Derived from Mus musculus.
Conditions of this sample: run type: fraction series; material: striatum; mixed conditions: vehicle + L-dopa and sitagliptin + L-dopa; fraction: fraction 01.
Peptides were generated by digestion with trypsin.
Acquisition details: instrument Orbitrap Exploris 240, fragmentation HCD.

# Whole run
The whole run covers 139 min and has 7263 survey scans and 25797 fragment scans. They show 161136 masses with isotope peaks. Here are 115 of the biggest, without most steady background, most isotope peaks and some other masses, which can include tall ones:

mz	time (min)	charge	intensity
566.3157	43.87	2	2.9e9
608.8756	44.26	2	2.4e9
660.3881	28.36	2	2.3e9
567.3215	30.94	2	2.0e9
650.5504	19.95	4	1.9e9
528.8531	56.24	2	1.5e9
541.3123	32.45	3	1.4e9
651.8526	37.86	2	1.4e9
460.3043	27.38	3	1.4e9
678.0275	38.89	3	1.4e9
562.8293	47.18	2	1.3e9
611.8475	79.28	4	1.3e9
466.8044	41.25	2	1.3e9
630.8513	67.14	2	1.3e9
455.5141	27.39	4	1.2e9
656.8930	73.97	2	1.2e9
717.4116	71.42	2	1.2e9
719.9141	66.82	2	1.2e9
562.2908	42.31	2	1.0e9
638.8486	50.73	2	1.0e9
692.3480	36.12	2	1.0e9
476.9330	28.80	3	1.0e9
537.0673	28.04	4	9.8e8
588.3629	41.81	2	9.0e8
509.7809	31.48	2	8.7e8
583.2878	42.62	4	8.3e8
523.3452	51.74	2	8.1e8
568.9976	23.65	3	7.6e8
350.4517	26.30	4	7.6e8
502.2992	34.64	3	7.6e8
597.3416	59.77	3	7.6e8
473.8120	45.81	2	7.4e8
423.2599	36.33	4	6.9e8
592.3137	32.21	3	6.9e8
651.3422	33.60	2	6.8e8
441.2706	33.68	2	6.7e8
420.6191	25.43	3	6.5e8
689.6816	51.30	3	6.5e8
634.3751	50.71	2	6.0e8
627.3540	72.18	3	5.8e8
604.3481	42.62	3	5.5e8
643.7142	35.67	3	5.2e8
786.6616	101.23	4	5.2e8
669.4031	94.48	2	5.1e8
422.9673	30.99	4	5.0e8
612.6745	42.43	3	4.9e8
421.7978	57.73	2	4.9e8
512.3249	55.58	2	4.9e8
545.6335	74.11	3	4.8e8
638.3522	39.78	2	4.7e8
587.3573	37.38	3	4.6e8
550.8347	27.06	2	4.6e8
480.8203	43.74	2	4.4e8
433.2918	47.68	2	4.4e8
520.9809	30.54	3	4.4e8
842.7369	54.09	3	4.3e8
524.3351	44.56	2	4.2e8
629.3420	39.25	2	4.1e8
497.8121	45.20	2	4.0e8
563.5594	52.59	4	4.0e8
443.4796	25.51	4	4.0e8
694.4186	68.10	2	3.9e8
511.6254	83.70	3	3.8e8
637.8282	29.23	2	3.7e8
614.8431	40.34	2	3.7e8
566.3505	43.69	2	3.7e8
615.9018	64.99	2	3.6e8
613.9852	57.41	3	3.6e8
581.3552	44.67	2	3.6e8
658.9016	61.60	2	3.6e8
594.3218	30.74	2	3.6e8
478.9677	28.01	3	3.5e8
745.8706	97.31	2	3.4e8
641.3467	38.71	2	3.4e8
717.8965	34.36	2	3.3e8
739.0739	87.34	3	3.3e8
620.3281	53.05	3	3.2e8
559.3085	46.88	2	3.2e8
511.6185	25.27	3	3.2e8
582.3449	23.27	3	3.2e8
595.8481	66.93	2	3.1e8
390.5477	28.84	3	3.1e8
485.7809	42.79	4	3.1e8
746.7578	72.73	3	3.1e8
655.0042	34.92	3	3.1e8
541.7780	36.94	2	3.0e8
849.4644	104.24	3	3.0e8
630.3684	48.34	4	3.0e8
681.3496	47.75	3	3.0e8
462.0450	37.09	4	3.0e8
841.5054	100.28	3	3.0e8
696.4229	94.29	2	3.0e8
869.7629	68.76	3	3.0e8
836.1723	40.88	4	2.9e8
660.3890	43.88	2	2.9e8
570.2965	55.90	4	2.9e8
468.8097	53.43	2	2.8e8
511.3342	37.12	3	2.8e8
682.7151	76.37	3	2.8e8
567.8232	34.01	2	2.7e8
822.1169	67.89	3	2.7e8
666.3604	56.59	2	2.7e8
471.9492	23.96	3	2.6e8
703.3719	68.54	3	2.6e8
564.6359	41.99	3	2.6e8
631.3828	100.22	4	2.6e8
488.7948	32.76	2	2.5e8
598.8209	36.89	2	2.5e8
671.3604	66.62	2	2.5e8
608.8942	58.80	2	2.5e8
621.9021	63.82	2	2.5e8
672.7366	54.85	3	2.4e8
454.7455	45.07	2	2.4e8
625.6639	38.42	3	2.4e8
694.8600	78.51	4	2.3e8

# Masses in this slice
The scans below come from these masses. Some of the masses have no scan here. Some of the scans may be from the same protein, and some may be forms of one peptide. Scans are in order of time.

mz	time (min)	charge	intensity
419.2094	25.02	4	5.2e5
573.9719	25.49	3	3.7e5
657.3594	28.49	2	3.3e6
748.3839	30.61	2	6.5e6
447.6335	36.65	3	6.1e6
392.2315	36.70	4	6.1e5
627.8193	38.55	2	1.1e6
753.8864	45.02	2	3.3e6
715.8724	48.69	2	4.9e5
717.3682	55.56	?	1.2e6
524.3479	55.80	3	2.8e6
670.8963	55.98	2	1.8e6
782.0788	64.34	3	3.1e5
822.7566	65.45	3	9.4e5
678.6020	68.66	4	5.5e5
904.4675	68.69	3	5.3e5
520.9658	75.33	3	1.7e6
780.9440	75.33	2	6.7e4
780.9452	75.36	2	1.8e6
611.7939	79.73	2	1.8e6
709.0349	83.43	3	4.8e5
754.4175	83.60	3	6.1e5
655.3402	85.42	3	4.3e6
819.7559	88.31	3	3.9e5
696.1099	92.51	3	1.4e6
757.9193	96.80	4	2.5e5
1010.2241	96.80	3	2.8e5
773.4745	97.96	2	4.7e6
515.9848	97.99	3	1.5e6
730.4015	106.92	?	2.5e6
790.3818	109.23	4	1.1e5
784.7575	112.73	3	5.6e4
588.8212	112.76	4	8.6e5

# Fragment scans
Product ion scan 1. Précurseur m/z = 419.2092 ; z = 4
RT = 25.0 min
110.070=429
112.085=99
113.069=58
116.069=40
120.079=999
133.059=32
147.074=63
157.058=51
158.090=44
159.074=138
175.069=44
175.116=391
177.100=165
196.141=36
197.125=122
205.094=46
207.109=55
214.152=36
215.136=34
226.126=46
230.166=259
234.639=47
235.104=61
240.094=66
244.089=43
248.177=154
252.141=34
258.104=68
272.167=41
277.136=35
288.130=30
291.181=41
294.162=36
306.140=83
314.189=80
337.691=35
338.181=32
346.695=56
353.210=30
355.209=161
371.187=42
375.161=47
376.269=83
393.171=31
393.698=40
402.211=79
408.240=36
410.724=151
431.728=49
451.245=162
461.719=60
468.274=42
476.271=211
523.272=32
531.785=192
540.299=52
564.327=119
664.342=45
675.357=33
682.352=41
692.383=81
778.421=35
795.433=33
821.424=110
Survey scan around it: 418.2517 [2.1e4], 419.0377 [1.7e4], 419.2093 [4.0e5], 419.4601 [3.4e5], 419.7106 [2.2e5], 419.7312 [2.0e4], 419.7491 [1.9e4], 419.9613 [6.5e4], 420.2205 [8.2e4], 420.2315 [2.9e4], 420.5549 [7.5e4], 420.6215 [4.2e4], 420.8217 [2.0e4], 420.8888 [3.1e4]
Sequence: TGFSSDQIEQLHRR
Match probability: 99%
What each peak is: Imm-H (110.070), Imm-R-NH3 (112.085), Imm-F (120.079), internal SS-CO (147.074), internal SS-H2O (157.058), y1-NH3 (158.090), b2 (159.074), internal SS (175.069), y1 (175.116), internal GF-CO (177.100), internal GF (205.094), internal FS-CO (207.109), y3-NH3²⁺ (226.126), y3²⁺ (234.639), internal FS (235.104), internal EQ-H2O (240.094), internal DQ (244.089), internal EQ (258.104), b3-H2O (288.130), y4²⁺ (291.181), internal HR (294.162), b3 (306.140), y2-NH3 (314.189), y5-NH3²⁺ (346.695), y5²⁺ (355.209), internal QIE (371.187), b4-H2O (375.161), b4 (393.171), y6-H2O²⁺ (410.724), y3-NH3 (451.245), y3 (468.274), y7²⁺ (476.271), y8-NH3²⁺ (531.785), y8²⁺ (540.299), y4-NH3 (564.327), y5-NH3 (692.383), y6-NH3 (821.424)

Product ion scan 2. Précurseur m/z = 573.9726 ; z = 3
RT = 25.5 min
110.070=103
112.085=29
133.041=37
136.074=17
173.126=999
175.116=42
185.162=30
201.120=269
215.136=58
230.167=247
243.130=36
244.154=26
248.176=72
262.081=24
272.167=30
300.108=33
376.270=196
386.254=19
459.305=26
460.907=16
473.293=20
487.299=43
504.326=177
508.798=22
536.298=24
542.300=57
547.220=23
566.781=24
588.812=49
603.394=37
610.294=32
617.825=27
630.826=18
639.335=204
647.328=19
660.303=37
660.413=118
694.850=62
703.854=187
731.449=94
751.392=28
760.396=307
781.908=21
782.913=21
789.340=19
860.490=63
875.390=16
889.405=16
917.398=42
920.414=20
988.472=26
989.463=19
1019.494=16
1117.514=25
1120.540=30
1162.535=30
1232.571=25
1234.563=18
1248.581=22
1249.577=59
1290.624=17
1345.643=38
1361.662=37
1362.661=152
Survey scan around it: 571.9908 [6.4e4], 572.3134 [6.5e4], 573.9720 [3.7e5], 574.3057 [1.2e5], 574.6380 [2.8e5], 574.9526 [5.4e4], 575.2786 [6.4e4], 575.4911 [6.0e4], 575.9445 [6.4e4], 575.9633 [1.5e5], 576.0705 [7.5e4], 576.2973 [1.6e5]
Sequence: TVIETC[Carbamidomethyl]REAGVQK[TMT6plex]
Match probability: 99%
What each peak is: Imm-R-NH3 (112.085), Imm-C(cam) (133.041), a2 (173.126), b2 (201.120), internal IE-CO (215.136), intact tag (230.167), internal IE (243.130), y2-NH3²⁺ (244.154), internal TC[Carbamidomethyl] (262.081), y1 (376.270), y2-NH3 (487.299), y2 (504.326), y7²⁺ (508.798), internal ETC[Carbamidomethyl]R (547.220), y8²⁺ (588.812), y3 (603.394), y9-NH3²⁺ (630.826), y9²⁺ (639.335), y4 (660.413), y10-H2O²⁺ (694.850), y10²⁺ (703.854), y5 (731.449), y11-H2O²⁺ (751.392), y11²⁺ (760.396), y6 (860.490), b8 (989.463), b10 (1117.514)

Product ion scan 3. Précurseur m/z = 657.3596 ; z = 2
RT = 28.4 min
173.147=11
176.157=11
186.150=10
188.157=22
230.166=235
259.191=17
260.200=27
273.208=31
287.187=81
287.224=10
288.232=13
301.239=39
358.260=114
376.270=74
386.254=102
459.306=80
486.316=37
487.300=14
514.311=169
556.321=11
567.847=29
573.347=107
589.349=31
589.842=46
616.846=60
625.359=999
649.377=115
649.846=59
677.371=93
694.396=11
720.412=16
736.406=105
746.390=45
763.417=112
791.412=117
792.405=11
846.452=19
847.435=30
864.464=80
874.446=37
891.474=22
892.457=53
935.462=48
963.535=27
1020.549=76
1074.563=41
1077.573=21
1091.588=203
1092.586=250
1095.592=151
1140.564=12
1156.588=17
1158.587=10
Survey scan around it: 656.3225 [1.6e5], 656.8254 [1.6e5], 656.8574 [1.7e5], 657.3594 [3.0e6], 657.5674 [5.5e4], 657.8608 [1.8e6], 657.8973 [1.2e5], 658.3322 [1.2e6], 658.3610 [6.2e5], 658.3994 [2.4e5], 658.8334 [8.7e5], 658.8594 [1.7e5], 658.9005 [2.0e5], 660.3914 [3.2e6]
Sequence: [TMT6plex]-GVQYNM[Oxidation]K[TMT6plex]
Match probability: 99%
What each peak is: intact tag (230.166), a1 (259.191), b1 (287.187), a2 (358.260), y1 (376.270), b2 (386.254), y2-CH4SO (459.306), a3 (486.316), b3 (514.311), y3-CH4SO (573.347), precursor-CH4SO²⁺ (625.359), a4 (649.377), b4 (677.371), y4-CH4SO (736.406), a5 (763.417), b5 (791.412), y5-CH4SO (864.464), b6-CH4SO (874.446), y6-CH4SO (963.535)

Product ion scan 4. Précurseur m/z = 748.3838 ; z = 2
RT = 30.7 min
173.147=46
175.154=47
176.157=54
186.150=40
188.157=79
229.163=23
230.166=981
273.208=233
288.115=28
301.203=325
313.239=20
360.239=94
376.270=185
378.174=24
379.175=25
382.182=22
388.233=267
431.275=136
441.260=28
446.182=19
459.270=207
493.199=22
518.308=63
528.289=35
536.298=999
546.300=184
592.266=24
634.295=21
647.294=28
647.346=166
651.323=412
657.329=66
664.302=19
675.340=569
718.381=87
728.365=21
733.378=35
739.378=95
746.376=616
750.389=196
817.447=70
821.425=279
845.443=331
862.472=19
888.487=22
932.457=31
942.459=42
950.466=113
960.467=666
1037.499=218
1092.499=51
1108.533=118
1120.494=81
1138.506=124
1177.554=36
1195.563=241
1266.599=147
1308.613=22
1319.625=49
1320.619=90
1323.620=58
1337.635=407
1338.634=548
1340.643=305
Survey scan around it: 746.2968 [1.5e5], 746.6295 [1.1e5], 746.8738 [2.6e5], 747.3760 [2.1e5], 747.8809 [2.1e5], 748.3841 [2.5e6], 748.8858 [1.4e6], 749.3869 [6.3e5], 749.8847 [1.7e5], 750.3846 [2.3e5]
Sequence: [TMT6plex]-ASASEAVDC[Carbamidomethyl]K[TMT6plex]
Match probability: 99%
What each peak is: intact tag (230.166), a1 (273.208), internal ASE (288.115), b1 (301.203), a2 (360.239), y1 (376.270), b2 (388.233), a3 (431.275), b3-H2O (441.260), b3 (459.270), a4 (518.308), b4-H2O (528.289), y2 (536.298), b4 (546.300), y3-NH3 (634.295), a5 (647.346), y3 (651.323), b5-H2O (657.329), b5 (675.340), a6 (718.381), b6-H2O (728.365), precursor-H2O²⁺ (739.378), b6 (746.376), y4 (750.389), a7 (817.447), y5 (821.425), b7 (845.443), y6-H2O (932.457), b8-H2O (942.459), y6 (950.466), b8 (960.467), y7 (1037.499), a9 (1092.499), y8 (1108.533), b9 (1120.494), y9-H2O (1177.554), y9 (1195.563)

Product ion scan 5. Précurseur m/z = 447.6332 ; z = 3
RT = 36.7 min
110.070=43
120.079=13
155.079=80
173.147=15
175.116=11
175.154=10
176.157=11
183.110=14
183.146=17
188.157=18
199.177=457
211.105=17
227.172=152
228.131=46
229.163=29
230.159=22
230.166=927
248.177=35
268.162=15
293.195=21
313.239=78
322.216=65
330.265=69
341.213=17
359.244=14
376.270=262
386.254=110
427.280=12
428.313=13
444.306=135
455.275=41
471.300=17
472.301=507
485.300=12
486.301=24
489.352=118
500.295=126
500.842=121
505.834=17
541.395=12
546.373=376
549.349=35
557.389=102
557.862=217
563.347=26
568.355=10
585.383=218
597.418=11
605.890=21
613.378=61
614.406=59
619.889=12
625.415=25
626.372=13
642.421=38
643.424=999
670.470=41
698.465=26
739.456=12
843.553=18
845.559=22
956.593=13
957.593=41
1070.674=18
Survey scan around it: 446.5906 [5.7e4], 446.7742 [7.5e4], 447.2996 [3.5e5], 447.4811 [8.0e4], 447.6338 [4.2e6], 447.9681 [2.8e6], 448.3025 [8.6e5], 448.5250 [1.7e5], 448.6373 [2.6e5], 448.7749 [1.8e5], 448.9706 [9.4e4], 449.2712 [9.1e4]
Sequence: ILNK[TMT6plex]PGLK[TMT6plex]
Match probability: 50%
Alternative assignments: LLNK[TMT6plex]PGLK[TMT6plex] 50%
The I/L forms fit the peaks equally well.
What each peak is, assuming the first: internal PG (155.079), a2 (199.177), b2 (227.172), internal LN (228.131), intact tag (230.166), internal PGL (268.162), y4²⁺ (322.216), b3 (341.213), y1-NH3 (359.244), y1 (376.270), internal NK[TMT6plex]-CO (444.306), internal NK[TMT6plex] (472.301), y2 (489.352), y5²⁺ (500.842), y3 (546.373), y6-NH3²⁺ (549.349), y6²⁺ (557.862), internal LNK[TMT6plex] (585.383), y7-NH3²⁺ (605.890), y7²⁺ (614.406), y4-H2O (625.415), internal NK[TMT6plex]PG (626.372), y4 (643.424), a4 (670.470), b4 (698.465)

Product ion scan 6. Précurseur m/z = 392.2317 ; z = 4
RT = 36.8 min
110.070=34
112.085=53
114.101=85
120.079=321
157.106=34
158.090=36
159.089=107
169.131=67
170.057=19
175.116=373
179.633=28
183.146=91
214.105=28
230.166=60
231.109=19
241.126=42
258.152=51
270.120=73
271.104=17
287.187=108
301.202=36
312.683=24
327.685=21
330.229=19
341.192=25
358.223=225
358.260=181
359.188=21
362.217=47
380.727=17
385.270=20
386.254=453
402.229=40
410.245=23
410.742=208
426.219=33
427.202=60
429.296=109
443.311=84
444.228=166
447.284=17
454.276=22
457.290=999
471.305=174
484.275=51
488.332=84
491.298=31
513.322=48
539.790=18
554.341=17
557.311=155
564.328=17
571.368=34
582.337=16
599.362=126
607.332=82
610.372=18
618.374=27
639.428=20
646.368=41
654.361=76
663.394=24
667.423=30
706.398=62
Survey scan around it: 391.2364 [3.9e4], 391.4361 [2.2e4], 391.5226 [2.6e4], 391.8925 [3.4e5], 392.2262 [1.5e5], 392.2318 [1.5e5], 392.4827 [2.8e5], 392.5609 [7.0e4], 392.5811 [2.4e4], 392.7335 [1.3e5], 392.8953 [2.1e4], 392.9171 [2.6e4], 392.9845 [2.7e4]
Sequence: [TMT6plex]-AGLQFPVGRVHR
Match probability: 99%
What each peak is: Imm-H (110.070), Imm-R-NH3 (112.085), Imm-F (120.079), y1-H2O (157.106), y1-NH3 (158.090), y1 (175.116), intact tag (230.166), b1 (301.202), y5²⁺ (312.683), a2 (330.229), b2 (358.223), y6²⁺ (362.217), y7-NH3²⁺ (402.229), internal PVGR (410.245), y7²⁺ (410.742), a3 (443.311), b3 (471.305), y8²⁺ (484.275), y9-NH3²⁺ (539.790), a4 (571.368), b4-NH3 (582.337), b4 (599.362), y5-NH3 (607.332), internal PVGRVH (646.368), y6-NH3 (706.398)

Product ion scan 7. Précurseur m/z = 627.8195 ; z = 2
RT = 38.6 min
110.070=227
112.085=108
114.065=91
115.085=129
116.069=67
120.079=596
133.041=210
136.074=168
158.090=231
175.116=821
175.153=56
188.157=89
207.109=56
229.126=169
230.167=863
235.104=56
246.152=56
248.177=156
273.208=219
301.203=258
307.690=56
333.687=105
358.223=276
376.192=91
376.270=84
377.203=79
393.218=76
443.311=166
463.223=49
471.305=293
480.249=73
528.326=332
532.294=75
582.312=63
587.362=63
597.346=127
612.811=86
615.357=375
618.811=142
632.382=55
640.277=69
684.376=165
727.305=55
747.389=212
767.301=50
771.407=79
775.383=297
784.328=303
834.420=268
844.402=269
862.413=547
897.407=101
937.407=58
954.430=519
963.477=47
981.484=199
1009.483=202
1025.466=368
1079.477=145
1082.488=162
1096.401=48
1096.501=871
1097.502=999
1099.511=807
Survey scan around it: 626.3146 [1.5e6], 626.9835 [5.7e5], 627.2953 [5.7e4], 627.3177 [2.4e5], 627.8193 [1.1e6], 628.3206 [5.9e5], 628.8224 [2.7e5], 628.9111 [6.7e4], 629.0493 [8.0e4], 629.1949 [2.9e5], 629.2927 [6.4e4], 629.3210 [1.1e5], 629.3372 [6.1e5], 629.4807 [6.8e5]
Sequence: [TMT6plex]-AGLGSC[Carbamidomethyl]SFAR
Match probability: 99%
What each peak is: Imm-R-NH3 (112.085), Imm-F (120.079), Imm-C(cam) (133.041), y1-NH3 (158.090), y1 (175.116), internal SF-CO (207.109), y2-NH3 (229.126), intact tag (230.167), internal SF (235.104), y2 (246.152), a1 (273.208), b1 (301.203), b2 (358.223), y3-NH3 (376.192), y3 (393.218), a3 (443.311), y4-NH3 (463.223), b3 (471.305), y4 (480.249), b4 (528.326), a5 (587.362), b5-H2O (597.346), b5 (615.357), precursor-H2O²⁺ (618.811), y5 (640.277), y6 (727.305), a6 (747.389), y7-NH3 (767.301), b6 (775.383), y7 (784.328), a7 (834.420), b7-H2O (844.402), b7 (862.413), y8 (897.407), y9-NH3 (937.407), y9 (954.430), a8 (981.484), b8 (1009.483)

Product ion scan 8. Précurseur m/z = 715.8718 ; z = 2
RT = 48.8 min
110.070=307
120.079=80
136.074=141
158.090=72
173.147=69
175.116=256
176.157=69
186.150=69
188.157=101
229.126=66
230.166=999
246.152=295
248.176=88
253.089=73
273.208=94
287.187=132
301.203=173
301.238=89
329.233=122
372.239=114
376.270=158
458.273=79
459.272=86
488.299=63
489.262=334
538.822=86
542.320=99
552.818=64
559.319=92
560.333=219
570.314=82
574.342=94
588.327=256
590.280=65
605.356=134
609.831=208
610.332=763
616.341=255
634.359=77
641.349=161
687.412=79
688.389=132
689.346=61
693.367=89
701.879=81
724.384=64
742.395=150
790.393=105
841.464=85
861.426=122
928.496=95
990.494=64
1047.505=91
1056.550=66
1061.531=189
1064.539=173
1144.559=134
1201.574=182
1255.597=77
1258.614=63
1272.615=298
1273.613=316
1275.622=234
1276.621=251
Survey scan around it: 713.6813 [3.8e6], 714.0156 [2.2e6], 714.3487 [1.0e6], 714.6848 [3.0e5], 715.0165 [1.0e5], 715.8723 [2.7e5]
Sequence: [TMT6plex]-GPWATVSAGEAR
Match probability: 99%
What each peak is: y1-NH3 (158.090), y1 (175.116), y2-NH3 (229.126), intact tag (230.166), y2 (246.152), b1 (287.187), a3 (542.320), b3 (570.314), y6 (590.280), b4 (641.349), y7 (689.346), b5-H2O (724.384), b5 (742.395), y8 (790.393), b6 (841.464), y9 (861.426), b7 (928.496), y10 (1047.505), b9 (1056.550), y11 (1144.559)

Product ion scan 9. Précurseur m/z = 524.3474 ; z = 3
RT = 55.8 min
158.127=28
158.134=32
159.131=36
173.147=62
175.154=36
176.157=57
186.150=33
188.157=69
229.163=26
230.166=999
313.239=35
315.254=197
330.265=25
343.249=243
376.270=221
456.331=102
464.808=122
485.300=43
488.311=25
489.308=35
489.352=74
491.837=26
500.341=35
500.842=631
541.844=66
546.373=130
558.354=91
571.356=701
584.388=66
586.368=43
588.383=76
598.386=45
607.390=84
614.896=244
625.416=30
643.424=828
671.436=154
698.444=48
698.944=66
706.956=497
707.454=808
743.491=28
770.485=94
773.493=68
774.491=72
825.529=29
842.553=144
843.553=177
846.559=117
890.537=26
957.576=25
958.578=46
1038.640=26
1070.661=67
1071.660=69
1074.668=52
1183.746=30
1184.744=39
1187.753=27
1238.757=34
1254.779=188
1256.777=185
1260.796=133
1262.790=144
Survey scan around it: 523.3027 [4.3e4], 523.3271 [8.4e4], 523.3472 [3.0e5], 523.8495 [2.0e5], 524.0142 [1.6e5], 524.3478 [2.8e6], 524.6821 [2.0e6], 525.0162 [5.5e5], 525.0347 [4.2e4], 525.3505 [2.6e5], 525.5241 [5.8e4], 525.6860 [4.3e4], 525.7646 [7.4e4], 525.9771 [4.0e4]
Sequence: [TMT6plex]-LLN[Deamidated]K[TMT6plex]PGLK[TMT6plex]
Match probability: 50%
Alternative assignments: [TMT6plex]-ILN[Deamidated]K[TMT6plex]PGLK[TMT6plex] 50%
The I/L forms fit the peaks equally well.
What each peak is, assuming the first: intact tag (230.166), a1 (315.254), b1 (343.249), y1 (376.270), b2 (456.331), b4²⁺ (464.808), y2 (489.352), y5²⁺ (500.842), b6²⁺ (541.844), y3 (546.373), y6²⁺ (558.354), b3 (571.356), internal LN[Deamidated]K[TMT6plex] (586.368), b7²⁺ (598.386), y7²⁺ (614.896), y4-H2O (625.416), y4 (643.424)

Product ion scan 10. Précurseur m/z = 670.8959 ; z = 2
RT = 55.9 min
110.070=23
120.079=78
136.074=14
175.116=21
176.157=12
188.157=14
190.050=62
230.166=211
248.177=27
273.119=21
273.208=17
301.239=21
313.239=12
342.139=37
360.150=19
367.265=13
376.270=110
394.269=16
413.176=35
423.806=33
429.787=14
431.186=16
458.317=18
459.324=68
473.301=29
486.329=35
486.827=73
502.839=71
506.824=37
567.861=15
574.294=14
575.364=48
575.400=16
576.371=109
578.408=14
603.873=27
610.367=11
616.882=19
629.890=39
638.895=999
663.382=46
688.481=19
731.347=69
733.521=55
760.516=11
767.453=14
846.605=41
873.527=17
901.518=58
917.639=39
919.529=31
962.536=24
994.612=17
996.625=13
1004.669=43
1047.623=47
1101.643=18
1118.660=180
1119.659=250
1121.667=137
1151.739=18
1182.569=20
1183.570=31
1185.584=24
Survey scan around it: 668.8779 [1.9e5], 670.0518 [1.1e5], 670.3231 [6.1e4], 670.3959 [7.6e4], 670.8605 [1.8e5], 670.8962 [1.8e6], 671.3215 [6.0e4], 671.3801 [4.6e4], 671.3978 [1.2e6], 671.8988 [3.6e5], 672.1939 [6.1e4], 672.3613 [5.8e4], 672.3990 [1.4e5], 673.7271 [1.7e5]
Sequence: [Acetyl]-M[Oxidation]FSALK[TMT6plex]K[TMT6plex]
Match probability: 99%
What each peak is: Imm-F (120.079), b1 (190.050), intact tag (230.166), b2-CH4SO (273.119), b3-CH4SO (360.150), y1 (376.270), b4-CH4SO (431.186), y4²⁺ (459.324), y5²⁺ (502.839), y6-NH3²⁺ (567.861), y6²⁺ (576.371), precursor-CH4SO²⁺ (638.895), y2 (733.521), y3 (846.605), b6-CH4SO (901.518), y4 (917.639), y5 (1004.669), y6 (1151.739)

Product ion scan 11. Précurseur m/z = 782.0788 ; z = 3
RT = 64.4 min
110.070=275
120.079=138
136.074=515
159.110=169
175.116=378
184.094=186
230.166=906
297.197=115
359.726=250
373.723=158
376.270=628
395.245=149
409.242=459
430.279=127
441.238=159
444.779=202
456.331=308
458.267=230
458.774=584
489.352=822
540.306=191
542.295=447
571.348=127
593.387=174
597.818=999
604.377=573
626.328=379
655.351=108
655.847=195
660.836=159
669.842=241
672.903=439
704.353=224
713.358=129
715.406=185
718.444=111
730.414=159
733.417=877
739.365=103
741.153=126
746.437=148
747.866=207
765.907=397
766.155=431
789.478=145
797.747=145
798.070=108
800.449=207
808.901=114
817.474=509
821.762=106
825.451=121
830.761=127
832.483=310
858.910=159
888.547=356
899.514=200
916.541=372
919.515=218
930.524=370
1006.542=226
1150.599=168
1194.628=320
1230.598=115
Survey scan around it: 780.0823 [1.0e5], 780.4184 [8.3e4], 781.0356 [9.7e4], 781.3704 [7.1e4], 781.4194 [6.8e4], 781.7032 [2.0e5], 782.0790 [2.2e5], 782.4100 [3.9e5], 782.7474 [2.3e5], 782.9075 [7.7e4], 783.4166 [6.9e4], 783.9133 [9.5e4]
Sequence: [TMT6plex]-RNFVAVYDGSSSVEDLK[TMT6plex]
Match probability: 99%
What each peak is: Imm-F (120.079), Imm-Y (136.074), intact tag (230.166), b4²⁺ (373.723), y1 (376.270), b5²⁺ (409.242), b6²⁺ (458.774), y2 (489.352), b7²⁺ (540.306), b8²⁺ (597.818), y3 (604.377), b9²⁺ (626.328), b10-H2O²⁺ (660.836), b10²⁺ (669.842), b11-H2O²⁺ (704.353), b11²⁺ (713.358), y4-H2O (715.406), a4 (718.444), y4 (733.417), b4 (746.437), b12-H2O²⁺ (747.866), a5 (789.478), b5-NH3 (800.449), b5 (817.474), y5 (832.483), a6 (888.547), b6-NH3 (899.514), b6 (916.541), y6 (919.515), y7 (1006.542), y9 (1150.599), b8 (1194.628)

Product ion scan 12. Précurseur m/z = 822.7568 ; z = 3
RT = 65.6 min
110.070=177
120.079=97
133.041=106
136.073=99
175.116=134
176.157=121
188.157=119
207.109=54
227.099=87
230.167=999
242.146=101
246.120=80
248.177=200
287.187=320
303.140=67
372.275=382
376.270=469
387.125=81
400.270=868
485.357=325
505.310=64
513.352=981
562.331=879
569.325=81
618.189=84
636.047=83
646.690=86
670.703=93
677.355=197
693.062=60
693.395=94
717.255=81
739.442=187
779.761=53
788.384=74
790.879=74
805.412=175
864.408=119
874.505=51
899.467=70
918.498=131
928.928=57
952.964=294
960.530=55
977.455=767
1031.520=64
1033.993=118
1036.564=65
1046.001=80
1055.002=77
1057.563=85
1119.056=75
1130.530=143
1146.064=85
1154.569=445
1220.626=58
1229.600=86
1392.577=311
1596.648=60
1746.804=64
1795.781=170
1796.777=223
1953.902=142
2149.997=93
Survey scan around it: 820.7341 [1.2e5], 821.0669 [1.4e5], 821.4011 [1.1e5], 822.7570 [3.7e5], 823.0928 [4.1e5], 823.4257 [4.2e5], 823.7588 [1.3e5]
Sequence: [TMT6plex]-GLIPEC[Carbamidomethyl]C[Carbamidomethyl]AVYRIQDGEK[TMT6plex]
Match probability: 99%
What each peak is: Imm-C(cam) (133.041), Imm-Y (136.073), internal PE (227.099), intact tag (230.167), internal IQ (242.146), b1 (287.187), a2 (372.275), y1 (376.270), internal PEC[Carbamidomethyl] (387.125), b2 (400.270), a3 (485.357), y2 (505.310), b3 (513.352), y3 (562.331), internal PEC[Carbamidomethyl]C[Carbamidomethyl]A (618.189), y4 (677.355), internal PEC[Carbamidomethyl]C[Carbamidomethyl]AV (717.255), b5 (739.442), y5-NH3 (788.384), y5 (805.412), y12²⁺ (864.408), b6 (899.467), y6 (918.498), y13²⁺ (928.928), b14²⁺ (952.964), y14²⁺ (977.455), y15²⁺ (1033.993), b16²⁺ (1046.001), y7-NH3 (1057.563), b8 (1130.530), y8-NH3 (1220.626), b9 (1229.600), y14 (1953.902)

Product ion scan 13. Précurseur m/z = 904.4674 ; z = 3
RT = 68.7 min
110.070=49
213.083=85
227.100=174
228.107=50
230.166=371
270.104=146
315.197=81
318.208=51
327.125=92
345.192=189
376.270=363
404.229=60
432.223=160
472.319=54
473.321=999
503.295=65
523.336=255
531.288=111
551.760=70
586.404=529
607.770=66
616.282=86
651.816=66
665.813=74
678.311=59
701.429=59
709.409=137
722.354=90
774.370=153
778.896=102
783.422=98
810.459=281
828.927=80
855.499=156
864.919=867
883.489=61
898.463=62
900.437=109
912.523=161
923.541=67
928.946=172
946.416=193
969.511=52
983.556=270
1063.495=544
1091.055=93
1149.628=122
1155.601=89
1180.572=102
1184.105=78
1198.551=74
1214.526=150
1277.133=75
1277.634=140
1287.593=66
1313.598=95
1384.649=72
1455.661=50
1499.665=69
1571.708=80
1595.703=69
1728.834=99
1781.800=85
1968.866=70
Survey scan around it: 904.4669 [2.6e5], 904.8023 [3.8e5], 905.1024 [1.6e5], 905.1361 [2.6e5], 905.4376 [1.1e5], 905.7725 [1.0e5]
Sequence: [TMT6plex]-DSVGGEGDREVLLGDAGPGDLPK[TMT6plex]
Match probability: 99%
What each peak is: intact tag (230.166), internal PGD (270.104), internal GPGD (327.125), b1 (345.192), y1 (376.270), a2 (404.229), b2 (432.223), y2 (473.321), a3 (503.295), b3 (531.288), b9²⁺ (551.760), y3 (586.404), b10-NH3²⁺ (607.770), b10²⁺ (616.282), b11²⁺ (665.813), y4 (701.429), b12²⁺ (722.354), b6 (774.370), b13²⁺ (778.896), y6 (855.499), b15²⁺ (864.919), y15²⁺ (883.489), precursor-H2O³⁺ (898.463), b16²⁺ (900.437), y7 (912.523), b17²⁺ (928.946), b8 (946.416), y17²⁺ (969.511), y8 (983.556), b20²⁺ (1063.495), y20²⁺ (1091.055), y10 (1155.601), y22²⁺ (1184.105), b10-NH3 (1214.526), b11-NH3 (1313.598), b15 (1728.834)

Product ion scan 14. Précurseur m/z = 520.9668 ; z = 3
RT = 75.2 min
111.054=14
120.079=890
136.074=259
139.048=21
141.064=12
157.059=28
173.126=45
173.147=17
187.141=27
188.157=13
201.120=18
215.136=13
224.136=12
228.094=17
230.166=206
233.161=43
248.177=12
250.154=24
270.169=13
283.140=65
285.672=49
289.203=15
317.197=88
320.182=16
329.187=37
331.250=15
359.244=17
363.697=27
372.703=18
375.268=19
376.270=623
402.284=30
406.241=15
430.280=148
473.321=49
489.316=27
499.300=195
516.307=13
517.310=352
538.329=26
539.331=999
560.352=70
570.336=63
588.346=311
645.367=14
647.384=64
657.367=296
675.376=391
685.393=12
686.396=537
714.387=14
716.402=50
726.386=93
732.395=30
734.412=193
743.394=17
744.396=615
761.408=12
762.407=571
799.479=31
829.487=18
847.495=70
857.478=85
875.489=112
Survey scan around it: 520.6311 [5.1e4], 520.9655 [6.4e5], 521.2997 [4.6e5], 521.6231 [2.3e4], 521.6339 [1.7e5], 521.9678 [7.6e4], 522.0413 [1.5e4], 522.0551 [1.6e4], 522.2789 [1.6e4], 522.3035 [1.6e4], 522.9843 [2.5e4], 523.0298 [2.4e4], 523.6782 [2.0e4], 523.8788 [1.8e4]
Sequence: [TMT6plex]-SLSASSLFYK[TMT6plex]
Match probability: 99%
What each peak is: Imm-F (120.079), Imm-Y (136.074), internal LS-CO (173.126), internal LS (201.120), intact tag (230.166), y2²⁺ (270.169), a1 (289.203), b1 (317.197), y1-NH3 (359.244), y1 (376.270), a2 (402.284), b2 (430.280), a3 (489.316), b3-H2O (499.300), b3 (517.310), y2 (539.331), a4 (560.352), b4-H2O (570.336), b4 (588.346), a5 (647.384), b5-H2O (657.367), b5 (675.376), y3 (686.396), a6 (734.412), b6-H2O (744.396), b6 (762.407), y4 (799.479), a7 (847.495), b7-H2O (857.478), b7 (875.489)

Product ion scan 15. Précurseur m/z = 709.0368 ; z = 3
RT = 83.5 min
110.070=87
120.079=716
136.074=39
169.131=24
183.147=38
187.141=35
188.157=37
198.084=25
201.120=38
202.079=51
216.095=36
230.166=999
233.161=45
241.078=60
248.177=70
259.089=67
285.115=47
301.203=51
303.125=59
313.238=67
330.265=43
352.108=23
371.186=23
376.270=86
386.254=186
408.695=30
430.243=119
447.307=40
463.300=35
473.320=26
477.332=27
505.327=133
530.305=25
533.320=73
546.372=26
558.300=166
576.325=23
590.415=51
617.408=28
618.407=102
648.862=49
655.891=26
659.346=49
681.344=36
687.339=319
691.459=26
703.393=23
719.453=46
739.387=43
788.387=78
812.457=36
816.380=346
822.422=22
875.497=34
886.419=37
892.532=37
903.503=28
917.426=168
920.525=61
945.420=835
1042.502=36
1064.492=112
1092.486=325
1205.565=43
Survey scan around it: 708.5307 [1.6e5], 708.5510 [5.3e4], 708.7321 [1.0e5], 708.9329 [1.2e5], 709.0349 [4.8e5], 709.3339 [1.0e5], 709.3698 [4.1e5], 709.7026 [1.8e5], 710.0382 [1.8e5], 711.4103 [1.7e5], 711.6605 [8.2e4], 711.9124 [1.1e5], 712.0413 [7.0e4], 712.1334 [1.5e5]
Sequence: no reliable match

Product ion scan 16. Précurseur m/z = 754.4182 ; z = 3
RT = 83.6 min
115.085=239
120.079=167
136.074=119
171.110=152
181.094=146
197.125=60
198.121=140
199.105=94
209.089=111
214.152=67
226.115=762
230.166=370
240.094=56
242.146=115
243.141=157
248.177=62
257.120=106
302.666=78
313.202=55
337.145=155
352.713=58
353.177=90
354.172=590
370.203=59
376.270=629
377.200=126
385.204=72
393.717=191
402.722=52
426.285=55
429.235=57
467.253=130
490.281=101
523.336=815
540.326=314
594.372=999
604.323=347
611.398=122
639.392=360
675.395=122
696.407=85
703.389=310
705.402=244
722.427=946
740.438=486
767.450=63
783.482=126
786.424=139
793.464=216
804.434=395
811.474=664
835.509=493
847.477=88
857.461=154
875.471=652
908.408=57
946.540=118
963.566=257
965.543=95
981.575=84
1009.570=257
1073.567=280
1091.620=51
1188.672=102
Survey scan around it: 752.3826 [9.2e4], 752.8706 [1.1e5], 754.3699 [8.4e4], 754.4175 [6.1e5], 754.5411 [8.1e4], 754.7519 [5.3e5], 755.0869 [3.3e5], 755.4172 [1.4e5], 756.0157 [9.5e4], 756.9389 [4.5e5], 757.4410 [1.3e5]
Sequence: [TMT6plex]-M[Oxidation]LNVTAPTPQQLQAFK[TMT6plex]
Match probability: 99%
What each peak is: Imm-F (120.079), internal PT-CO (171.110), internal PT-H2O (181.094), internal PQ-CO (198.121), internal PT (199.105), internal QL-CO (214.152), internal PQ (226.115), intact tag (230.166), internal QL (242.146), internal QQ (257.120), internal PQQ (354.172), internal QQL (370.203), y1 (376.270), b1 (377.200), b2-CH4SO (426.285), internal PQQL (467.253), b2 (490.281), y2 (523.336), b3-CH4SO (540.326), y3 (594.372), b3 (604.323), b4-CH4SO (639.392), a4 (675.395), b4 (703.389), y4-NH3 (705.402), y4 (722.427), b5-CH4SO (740.438), b5-H2O (786.424), b5 (804.434), b6-CH4SO (811.474), y5 (835.509), a6 (847.477), b6-H2O (857.461), b6 (875.471), y6-NH3 (946.540), y6 (963.566), b8-CH4SO (1009.570), b8 (1073.567), y7 (1091.620), y8 (1188.672)

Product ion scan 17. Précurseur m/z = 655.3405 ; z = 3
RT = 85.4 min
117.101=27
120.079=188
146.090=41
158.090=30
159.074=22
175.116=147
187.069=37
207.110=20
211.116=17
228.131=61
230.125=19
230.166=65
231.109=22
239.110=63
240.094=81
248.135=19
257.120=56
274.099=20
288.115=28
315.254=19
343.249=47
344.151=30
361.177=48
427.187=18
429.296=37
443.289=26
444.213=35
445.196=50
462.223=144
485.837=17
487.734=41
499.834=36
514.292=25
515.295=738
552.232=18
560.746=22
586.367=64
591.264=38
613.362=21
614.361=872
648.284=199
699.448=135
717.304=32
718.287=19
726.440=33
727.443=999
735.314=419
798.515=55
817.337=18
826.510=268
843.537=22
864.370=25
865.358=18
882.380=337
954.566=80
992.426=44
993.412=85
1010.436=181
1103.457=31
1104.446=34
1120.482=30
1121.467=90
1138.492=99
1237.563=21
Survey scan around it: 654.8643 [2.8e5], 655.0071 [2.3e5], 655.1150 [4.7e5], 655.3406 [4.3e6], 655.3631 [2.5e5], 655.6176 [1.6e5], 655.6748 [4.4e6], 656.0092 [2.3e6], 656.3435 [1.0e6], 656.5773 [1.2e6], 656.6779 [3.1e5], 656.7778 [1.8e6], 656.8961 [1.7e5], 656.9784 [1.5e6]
Sequence: [TMT6plex]-IGDVLVQQFSGETGER
Match probability: 99%
What each peak is: Imm-F (120.079), y1-NH3 (158.090), internal TG (159.074), y1 (175.116), internal GE (187.069), internal VQ (228.131), intact tag (230.166), internal QQ (257.120), internal SGE (274.099), internal GET (288.115), a1 (315.254), b1 (343.249), y3-NH3 (344.151), y3 (361.177), y4-H2O (444.213), y4-NH3 (445.196), y4 (462.223), b3 (515.295), y10-H2O²⁺ (560.746), a4 (586.367), y5 (591.264), b4 (614.361), y6 (648.284), a5 (699.448), y7-H2O (717.304), y7-NH3 (718.287), b5 (727.443), y7 (735.314), a6 (798.515), b6 (826.510), y8-H2O (864.370), y8-NH3 (865.358), y8 (882.380), b7 (954.566), y9-H2O (992.426), y9-NH3 (993.412), y9 (1010.436), y10-H2O (1120.482), y10-NH3 (1121.467), y10 (1138.492), y11 (1237.563)

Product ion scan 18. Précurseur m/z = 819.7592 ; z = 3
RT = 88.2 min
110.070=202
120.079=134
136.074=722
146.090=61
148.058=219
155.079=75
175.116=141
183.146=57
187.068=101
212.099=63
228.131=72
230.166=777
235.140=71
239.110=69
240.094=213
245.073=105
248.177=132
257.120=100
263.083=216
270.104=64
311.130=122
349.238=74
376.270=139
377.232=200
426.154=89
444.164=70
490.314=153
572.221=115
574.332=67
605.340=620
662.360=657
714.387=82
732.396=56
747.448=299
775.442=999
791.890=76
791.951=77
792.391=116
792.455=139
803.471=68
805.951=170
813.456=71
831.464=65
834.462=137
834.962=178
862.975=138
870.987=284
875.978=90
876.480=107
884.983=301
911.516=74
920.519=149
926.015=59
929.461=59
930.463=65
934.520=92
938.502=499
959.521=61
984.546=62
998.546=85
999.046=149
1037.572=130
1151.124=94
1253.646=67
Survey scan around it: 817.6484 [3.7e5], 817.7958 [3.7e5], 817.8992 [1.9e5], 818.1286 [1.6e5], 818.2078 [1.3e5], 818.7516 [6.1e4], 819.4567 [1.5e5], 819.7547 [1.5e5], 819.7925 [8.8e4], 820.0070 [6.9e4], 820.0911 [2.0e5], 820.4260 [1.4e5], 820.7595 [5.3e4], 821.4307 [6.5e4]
Sequence: [TMT6plex]-FLDGIYVSEK[TMT6plex]GTVQQADE
Match probability: 99%
What each peak is: Imm-F (120.079), Imm-Y (136.074), y1 (148.058), internal AD (187.068), internal VQ (228.131), intact tag (230.166), y2-H2O (245.073), internal QQ (257.120), y2 (263.083), a1 (349.238), b1 (377.232), y4-H2O (444.164), b2 (490.314), y5-H2O (572.221), internal SEK[TMT6plex] (574.332), b3 (605.340), b4 (662.360), a5 (747.448), b5 (775.442), b10²⁺ (805.951), b11²⁺ (834.462), b11²⁺+i (834.962), b12-H2O²⁺ (875.978), b12-H2O²⁺+i (876.480), b12²⁺ (884.983), b13²⁺ (934.520), b6 (938.502), b14²⁺ (998.546), b14²⁺+i (999.046), b7 (1037.572), b9 (1253.646)

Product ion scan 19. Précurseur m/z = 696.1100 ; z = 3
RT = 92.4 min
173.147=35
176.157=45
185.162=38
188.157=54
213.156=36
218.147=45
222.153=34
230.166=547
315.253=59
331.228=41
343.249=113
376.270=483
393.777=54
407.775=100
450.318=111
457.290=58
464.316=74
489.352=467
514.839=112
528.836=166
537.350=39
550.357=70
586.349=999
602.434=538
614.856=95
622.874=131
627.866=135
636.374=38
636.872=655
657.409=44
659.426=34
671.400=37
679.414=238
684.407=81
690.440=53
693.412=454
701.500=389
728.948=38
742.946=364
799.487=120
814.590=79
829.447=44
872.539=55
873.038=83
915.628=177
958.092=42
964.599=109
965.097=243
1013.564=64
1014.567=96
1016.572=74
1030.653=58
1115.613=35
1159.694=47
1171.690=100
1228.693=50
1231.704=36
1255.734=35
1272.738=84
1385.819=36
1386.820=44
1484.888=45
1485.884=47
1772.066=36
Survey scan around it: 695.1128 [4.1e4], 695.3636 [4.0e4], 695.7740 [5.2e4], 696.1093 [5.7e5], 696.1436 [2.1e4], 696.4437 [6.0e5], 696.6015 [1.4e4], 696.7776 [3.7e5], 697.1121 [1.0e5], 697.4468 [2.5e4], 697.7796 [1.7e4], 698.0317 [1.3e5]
Sequence: [TMT6plex]-LNK[TMT6plex]LEDTIVLIK[TMT6plex]
Match probability: 99%
What each peak is: internal IV-CO (185.162), internal IV (213.156), intact tag (230.166), a1 (315.253), b1 (343.249), y1 (376.270), b3²⁺ (407.775), b2 (457.290), b4²⁺ (464.316), y2 (489.352), b5²⁺ (528.836), b6²⁺ (586.349), y3 (602.434), b7-H2O²⁺ (627.866), b7²⁺ (636.872), b8-H2O²⁺ (684.407), precursor-NH3³⁺ (690.440), b8²⁺ (693.412), y4 (701.500), b9²⁺ (742.946), b10²⁺ (799.487), y5 (814.590), y11²⁺ (872.539), y11²⁺+i (873.038), y6 (915.628), y7 (1030.653), y8 (1159.694), b6 (1171.690), b7 (1272.738), b8 (1385.819), b8+i (1386.820), b9 (1484.888), b9+i (1485.884)

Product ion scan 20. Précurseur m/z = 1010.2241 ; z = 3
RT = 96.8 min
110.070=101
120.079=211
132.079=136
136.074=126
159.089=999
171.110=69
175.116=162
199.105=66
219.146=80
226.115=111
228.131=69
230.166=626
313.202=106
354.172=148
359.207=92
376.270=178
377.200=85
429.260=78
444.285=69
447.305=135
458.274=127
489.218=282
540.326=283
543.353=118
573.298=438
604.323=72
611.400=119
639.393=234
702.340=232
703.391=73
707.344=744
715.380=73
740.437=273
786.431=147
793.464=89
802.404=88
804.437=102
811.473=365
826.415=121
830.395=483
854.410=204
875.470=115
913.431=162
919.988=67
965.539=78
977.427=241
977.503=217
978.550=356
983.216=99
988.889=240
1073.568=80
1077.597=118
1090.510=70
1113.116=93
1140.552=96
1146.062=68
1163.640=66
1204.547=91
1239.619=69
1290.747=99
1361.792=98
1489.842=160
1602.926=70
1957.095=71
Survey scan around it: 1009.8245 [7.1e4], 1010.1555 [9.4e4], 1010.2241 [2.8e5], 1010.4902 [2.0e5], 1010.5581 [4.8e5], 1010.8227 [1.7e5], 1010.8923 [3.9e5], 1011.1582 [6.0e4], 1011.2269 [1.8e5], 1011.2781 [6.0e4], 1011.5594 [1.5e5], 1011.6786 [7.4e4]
Relative to scan 16, this peptide measures about 767.42 Da heavier. Shared peaks include that scan's b1, b3, b4, b5, b6 and b8. Shifted by that mass: that scan's y2 to 1290.747 (y9 here), y3 to 1361.792 (y10 here), y4 to 1489.842 (y11 here), y5 to 1602.926 (y12 here).
Sequence: [TMT6plex]-M[Oxidation]LNVTAPTPQQLQAFK[TMT6plex]NEVGVLR
Match probability: 99%
What each peak is: Imm-F (120.079), y1 (175.116), intact tag (230.166), internal PQQ (354.172), b1 (377.200), y4 (444.285), b3-CH4SO (540.326), y5 (543.353), b3 (604.323), b4-CH4SO (639.393), b4 (703.391), b5-CH4SO (740.437), b5-H2O (786.431), b5 (804.437), b6-CH4SO (811.473), b6 (875.470), y15²⁺ (978.550), precursor-CH4SO³⁺ (988.889), b8 (1073.568), y17²⁺ (1077.597), y18²⁺ (1113.116), y19²⁺ (1163.640), y9 (1290.747), y10 (1361.792), y11 (1489.842), y12 (1602.926)

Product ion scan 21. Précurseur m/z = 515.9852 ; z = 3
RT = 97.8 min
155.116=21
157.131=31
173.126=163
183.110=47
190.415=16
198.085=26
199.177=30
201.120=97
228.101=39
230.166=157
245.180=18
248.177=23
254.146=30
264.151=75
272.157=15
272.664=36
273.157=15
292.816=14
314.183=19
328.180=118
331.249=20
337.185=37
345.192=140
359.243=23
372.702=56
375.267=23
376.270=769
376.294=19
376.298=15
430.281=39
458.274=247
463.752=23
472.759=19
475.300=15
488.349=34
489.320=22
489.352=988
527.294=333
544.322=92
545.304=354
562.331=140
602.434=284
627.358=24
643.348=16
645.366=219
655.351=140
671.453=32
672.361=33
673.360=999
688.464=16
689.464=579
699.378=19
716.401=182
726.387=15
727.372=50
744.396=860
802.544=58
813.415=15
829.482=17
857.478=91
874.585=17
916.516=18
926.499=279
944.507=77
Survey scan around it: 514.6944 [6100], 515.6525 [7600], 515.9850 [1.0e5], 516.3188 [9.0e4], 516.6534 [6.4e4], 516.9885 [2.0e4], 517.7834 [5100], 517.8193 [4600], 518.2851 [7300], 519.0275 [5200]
Sequence: [TMT6plex]-DLSQALSLIK[TMT6plex]
Match probability: 99%
What each peak is: internal LS-CO (173.126), internal LS-H2O (183.110), internal LS (201.120), intact tag (230.166), y2²⁺ (245.180), internal ALS-H2O (254.146), internal ALS (272.157), b1 (345.192), y1-NH3 (359.243), y1 (376.270), a2 (430.281), b2 (458.274), y2 (489.352), b3-H2O (527.294), b3 (545.304), y3 (602.434), a4 (645.366), b4-H2O (655.351), y4-H2O (671.453), b4 (673.360), y4 (689.464), a5 (716.401), b5-H2O (726.387), b5-NH3 (727.372), b5 (744.396), y5 (802.544), a6 (829.482), b6 (857.478), a7 (916.516), b7-H2O (926.499), b7 (944.507)

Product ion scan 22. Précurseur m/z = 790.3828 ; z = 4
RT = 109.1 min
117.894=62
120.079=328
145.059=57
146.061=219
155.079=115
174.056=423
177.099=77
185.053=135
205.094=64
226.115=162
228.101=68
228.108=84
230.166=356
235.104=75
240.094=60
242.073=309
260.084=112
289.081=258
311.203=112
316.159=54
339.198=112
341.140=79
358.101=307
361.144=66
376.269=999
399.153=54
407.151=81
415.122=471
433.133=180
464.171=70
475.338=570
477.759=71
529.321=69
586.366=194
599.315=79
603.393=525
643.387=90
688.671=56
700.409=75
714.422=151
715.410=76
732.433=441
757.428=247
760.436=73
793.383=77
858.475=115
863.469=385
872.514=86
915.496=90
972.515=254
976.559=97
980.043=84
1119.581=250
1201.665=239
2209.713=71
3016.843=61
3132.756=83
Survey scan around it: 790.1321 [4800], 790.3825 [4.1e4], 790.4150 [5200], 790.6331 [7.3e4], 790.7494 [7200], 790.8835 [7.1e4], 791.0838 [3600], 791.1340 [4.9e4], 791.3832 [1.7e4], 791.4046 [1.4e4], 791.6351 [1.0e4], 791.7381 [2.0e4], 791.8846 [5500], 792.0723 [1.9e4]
Sequence: [Acetyl]-MDSGFGSDFGGTGGGK[TMT6plex]LDPGAIMEQVK[TMT6plex]
Match probability: 90%
What each peak is: Imm-F (120.079), internal SG (145.059), a1 (146.061), internal PG (155.079), b1 (174.056), internal GF-CO (177.099), internal GF (205.094), internal PGA (226.115), intact tag (230.166), internal DSG-H2O (242.073), internal DSG (260.084), b2 (289.081), internal PGAI (339.198), internal DPGA (341.140), b3-H2O (358.101), y1 (376.269), internal DSGF (407.151), b4-H2O (415.122), b4 (433.133), y2 (475.338), internal GGGK[TMT6plex] (529.321), y3-NH3 (586.366), y3 (603.393), internal GK[TMT6plex]LD (643.387), y4-H2O (714.422), y4-NH3 (715.410), y4 (732.433), y5 (863.469), y6 (976.559), y9 (1201.665)

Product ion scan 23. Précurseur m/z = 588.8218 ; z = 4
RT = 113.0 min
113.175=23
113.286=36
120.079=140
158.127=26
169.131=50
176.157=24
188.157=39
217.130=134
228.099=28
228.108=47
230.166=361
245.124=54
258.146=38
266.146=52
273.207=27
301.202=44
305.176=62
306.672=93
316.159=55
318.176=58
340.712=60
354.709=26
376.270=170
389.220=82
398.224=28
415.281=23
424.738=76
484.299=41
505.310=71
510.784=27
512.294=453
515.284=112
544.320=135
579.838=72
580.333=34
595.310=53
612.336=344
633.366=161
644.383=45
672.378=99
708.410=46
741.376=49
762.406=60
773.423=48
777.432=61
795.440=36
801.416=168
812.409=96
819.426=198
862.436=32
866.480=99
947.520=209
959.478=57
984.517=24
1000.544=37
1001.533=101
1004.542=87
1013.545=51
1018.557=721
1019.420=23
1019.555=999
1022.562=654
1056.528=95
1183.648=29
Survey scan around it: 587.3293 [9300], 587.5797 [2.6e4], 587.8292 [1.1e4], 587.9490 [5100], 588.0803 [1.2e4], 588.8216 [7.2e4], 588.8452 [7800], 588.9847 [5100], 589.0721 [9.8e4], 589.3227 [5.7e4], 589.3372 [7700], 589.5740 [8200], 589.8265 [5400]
Sequence: [TMT6plex]-APGGPVSAFLGIPFAEPPVGSR
Match probability: 99%
What each peak is: Imm-F (120.079), intact tag (230.166), y5²⁺ (258.146), a1 (273.207), b1 (301.202), y6²⁺ (306.672), internal PFA (316.159), internal FLG (318.176), a4 (484.299), b4 (512.294), y5 (515.284), y6-NH3 (595.310), y6 (612.336), b6 (708.410), y7 (741.376), b7-H2O (777.432), b7 (795.440), y8 (812.409), b8 (866.480), y9 (959.478), b9 (1013.545), y10 (1056.528), b11 (1183.648)

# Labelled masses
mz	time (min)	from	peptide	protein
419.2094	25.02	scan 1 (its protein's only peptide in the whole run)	TGFSSDQIEQLHRR	Tesc (rests on one peptide)
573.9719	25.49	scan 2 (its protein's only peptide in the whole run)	TVIETC[Carbamidomethyl]REAGVQK[TMT6plex]	Nsdhl (rests on one peptide)
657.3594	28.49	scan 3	[TMT6plex]-GVQYNM[Oxidation]K[TMT6plex]	Rabl6
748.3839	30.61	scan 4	[TMT6plex]-ASASEAVDC[Carbamidomethyl]K[TMT6plex]	Neto1
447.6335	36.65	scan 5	ILNK[TMT6plex]PGLK[TMT6plex] (I or L uncertain)	Akr1b1 (or a close relative)
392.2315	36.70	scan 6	[TMT6plex]-AGLQFPVGRVHR	H2ac4 (or a close relative)
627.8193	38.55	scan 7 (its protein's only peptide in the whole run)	[TMT6plex]-AGLGSC[Carbamidomethyl]SFAR	Ranbp10 (rests on one peptide)
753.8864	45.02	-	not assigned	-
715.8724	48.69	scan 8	[TMT6plex]-GPWATVSAGEAR	Ache
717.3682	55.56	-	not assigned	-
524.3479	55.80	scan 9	[TMT6plex]-LLN[Deamidated]K[TMT6plex]PGLK[TMT6plex] (I or L uncertain)	Akr1b1 (or a close relative)
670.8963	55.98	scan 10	[Acetyl]-M[Oxidation]FSALK[TMT6plex]K[TMT6plex]	Rabl6
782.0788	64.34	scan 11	[TMT6plex]-RNFVAVYDGSSSVEDLK[TMT6plex]	Neto1
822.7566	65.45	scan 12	[TMT6plex]-GLIPEC[Carbamidomethyl]C[Carbamidomethyl]AVYRIQDGEK[TMT6plex]	Braf
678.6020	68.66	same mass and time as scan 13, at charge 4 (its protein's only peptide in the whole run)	[TMT6plex]-DSVGGEGDREVLLGDAGPGDLPK[TMT6plex]	Slc33a1 (rests on one peptide)
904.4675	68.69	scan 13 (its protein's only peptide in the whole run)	[TMT6plex]-DSVGGEGDREVLLGDAGPGDLPK[TMT6plex]	Slc33a1 (rests on one peptide)
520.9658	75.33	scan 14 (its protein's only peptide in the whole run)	[TMT6plex]-SLSASSLFYK[TMT6plex]	Mogs (rests on one peptide)
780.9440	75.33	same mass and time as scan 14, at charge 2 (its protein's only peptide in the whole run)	[TMT6plex]-SLSASSLFYK[TMT6plex]	Mogs (rests on one peptide)
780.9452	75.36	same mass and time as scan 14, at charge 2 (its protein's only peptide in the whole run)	[TMT6plex]-SLSASSLFYK[TMT6plex]	Mogs (rests on one peptide)
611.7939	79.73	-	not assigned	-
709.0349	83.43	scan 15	not assigned	-
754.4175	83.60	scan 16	[TMT6plex]-M[Oxidation]LNVTAPTPQQLQAFK[TMT6plex]	Braf
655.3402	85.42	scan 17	[TMT6plex]-IGDVLVQQFSGETGER	Arhgef18
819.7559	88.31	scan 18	[TMT6plex]-FLDGIYVSEK[TMT6plex]GTVQQADE	Rpl9
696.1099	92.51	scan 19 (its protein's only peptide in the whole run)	[TMT6plex]-LNK[TMT6plex]LEDTIVLIK[TMT6plex]	Prmt3 (rests on one peptide)
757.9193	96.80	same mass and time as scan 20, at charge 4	[TMT6plex]-M[Oxidation]LNVTAPTPQQLQAFK[TMT6plex]NEVGVLR	Braf
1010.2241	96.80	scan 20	[TMT6plex]-M[Oxidation]LNVTAPTPQQLQAFK[TMT6plex]NEVGVLR	Braf
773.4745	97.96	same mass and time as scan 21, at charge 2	[TMT6plex]-DLSQALSLIK[TMT6plex]	Arhgef18
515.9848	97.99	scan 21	[TMT6plex]-DLSQALSLIK[TMT6plex]	Arhgef18
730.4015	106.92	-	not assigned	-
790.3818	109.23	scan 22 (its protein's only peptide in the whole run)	[Acetyl]-MDSGFGSDFGGTGGGK[TMT6plex]LDPGAIMEQVK[TMT6plex]	Timm13 (rests on one peptide)
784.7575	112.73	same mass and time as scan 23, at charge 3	[TMT6plex]-APGGPVSAFLGIPFAEPPVGSR	Ache
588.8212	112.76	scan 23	[TMT6plex]-APGGPVSAFLGIPFAEPPVGSR	Ache

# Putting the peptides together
- Scans 3 and 10: 2 peptides of Rab-like protein 6 (Rabl6, Q5U3K5). These scans cover residues 1-7 and 39-45 of its 725 residues.
- Scans 4 and 11: 2 peptides of Neuropilin and tolloid-like protein 1 (Neto1, Q8R4I7). These scans cover residues 194-203 and 231-247 of its 533 residues.
- Scans 5 and 9: 2 peptides of Aldo-keto reductase family 1 member B1 (Akr1b1, P45376). These scans cover residues 170-177 of its 316 residues. Each could also come from a close relative.
- Scans 8 and 23: 2 peptides of Acetylcholinesterase (Ache, P21836). These scans cover residues 55-76 and 265-276 of its 614 residues.
- Scans 12, 16 and 20: 3 peptides of Serine/threonine-protein kinase B-raf (Braf, P28028). These scans cover residues 173-189 and 469-491 of its 751 residues.
- Scans 17 and 21: 2 peptides of Rho guanine nucleotide exchange factor 18 (Arhgef18, Q6P9R4). These scans cover residues 568-583 and 664-673 of its 1405 residues.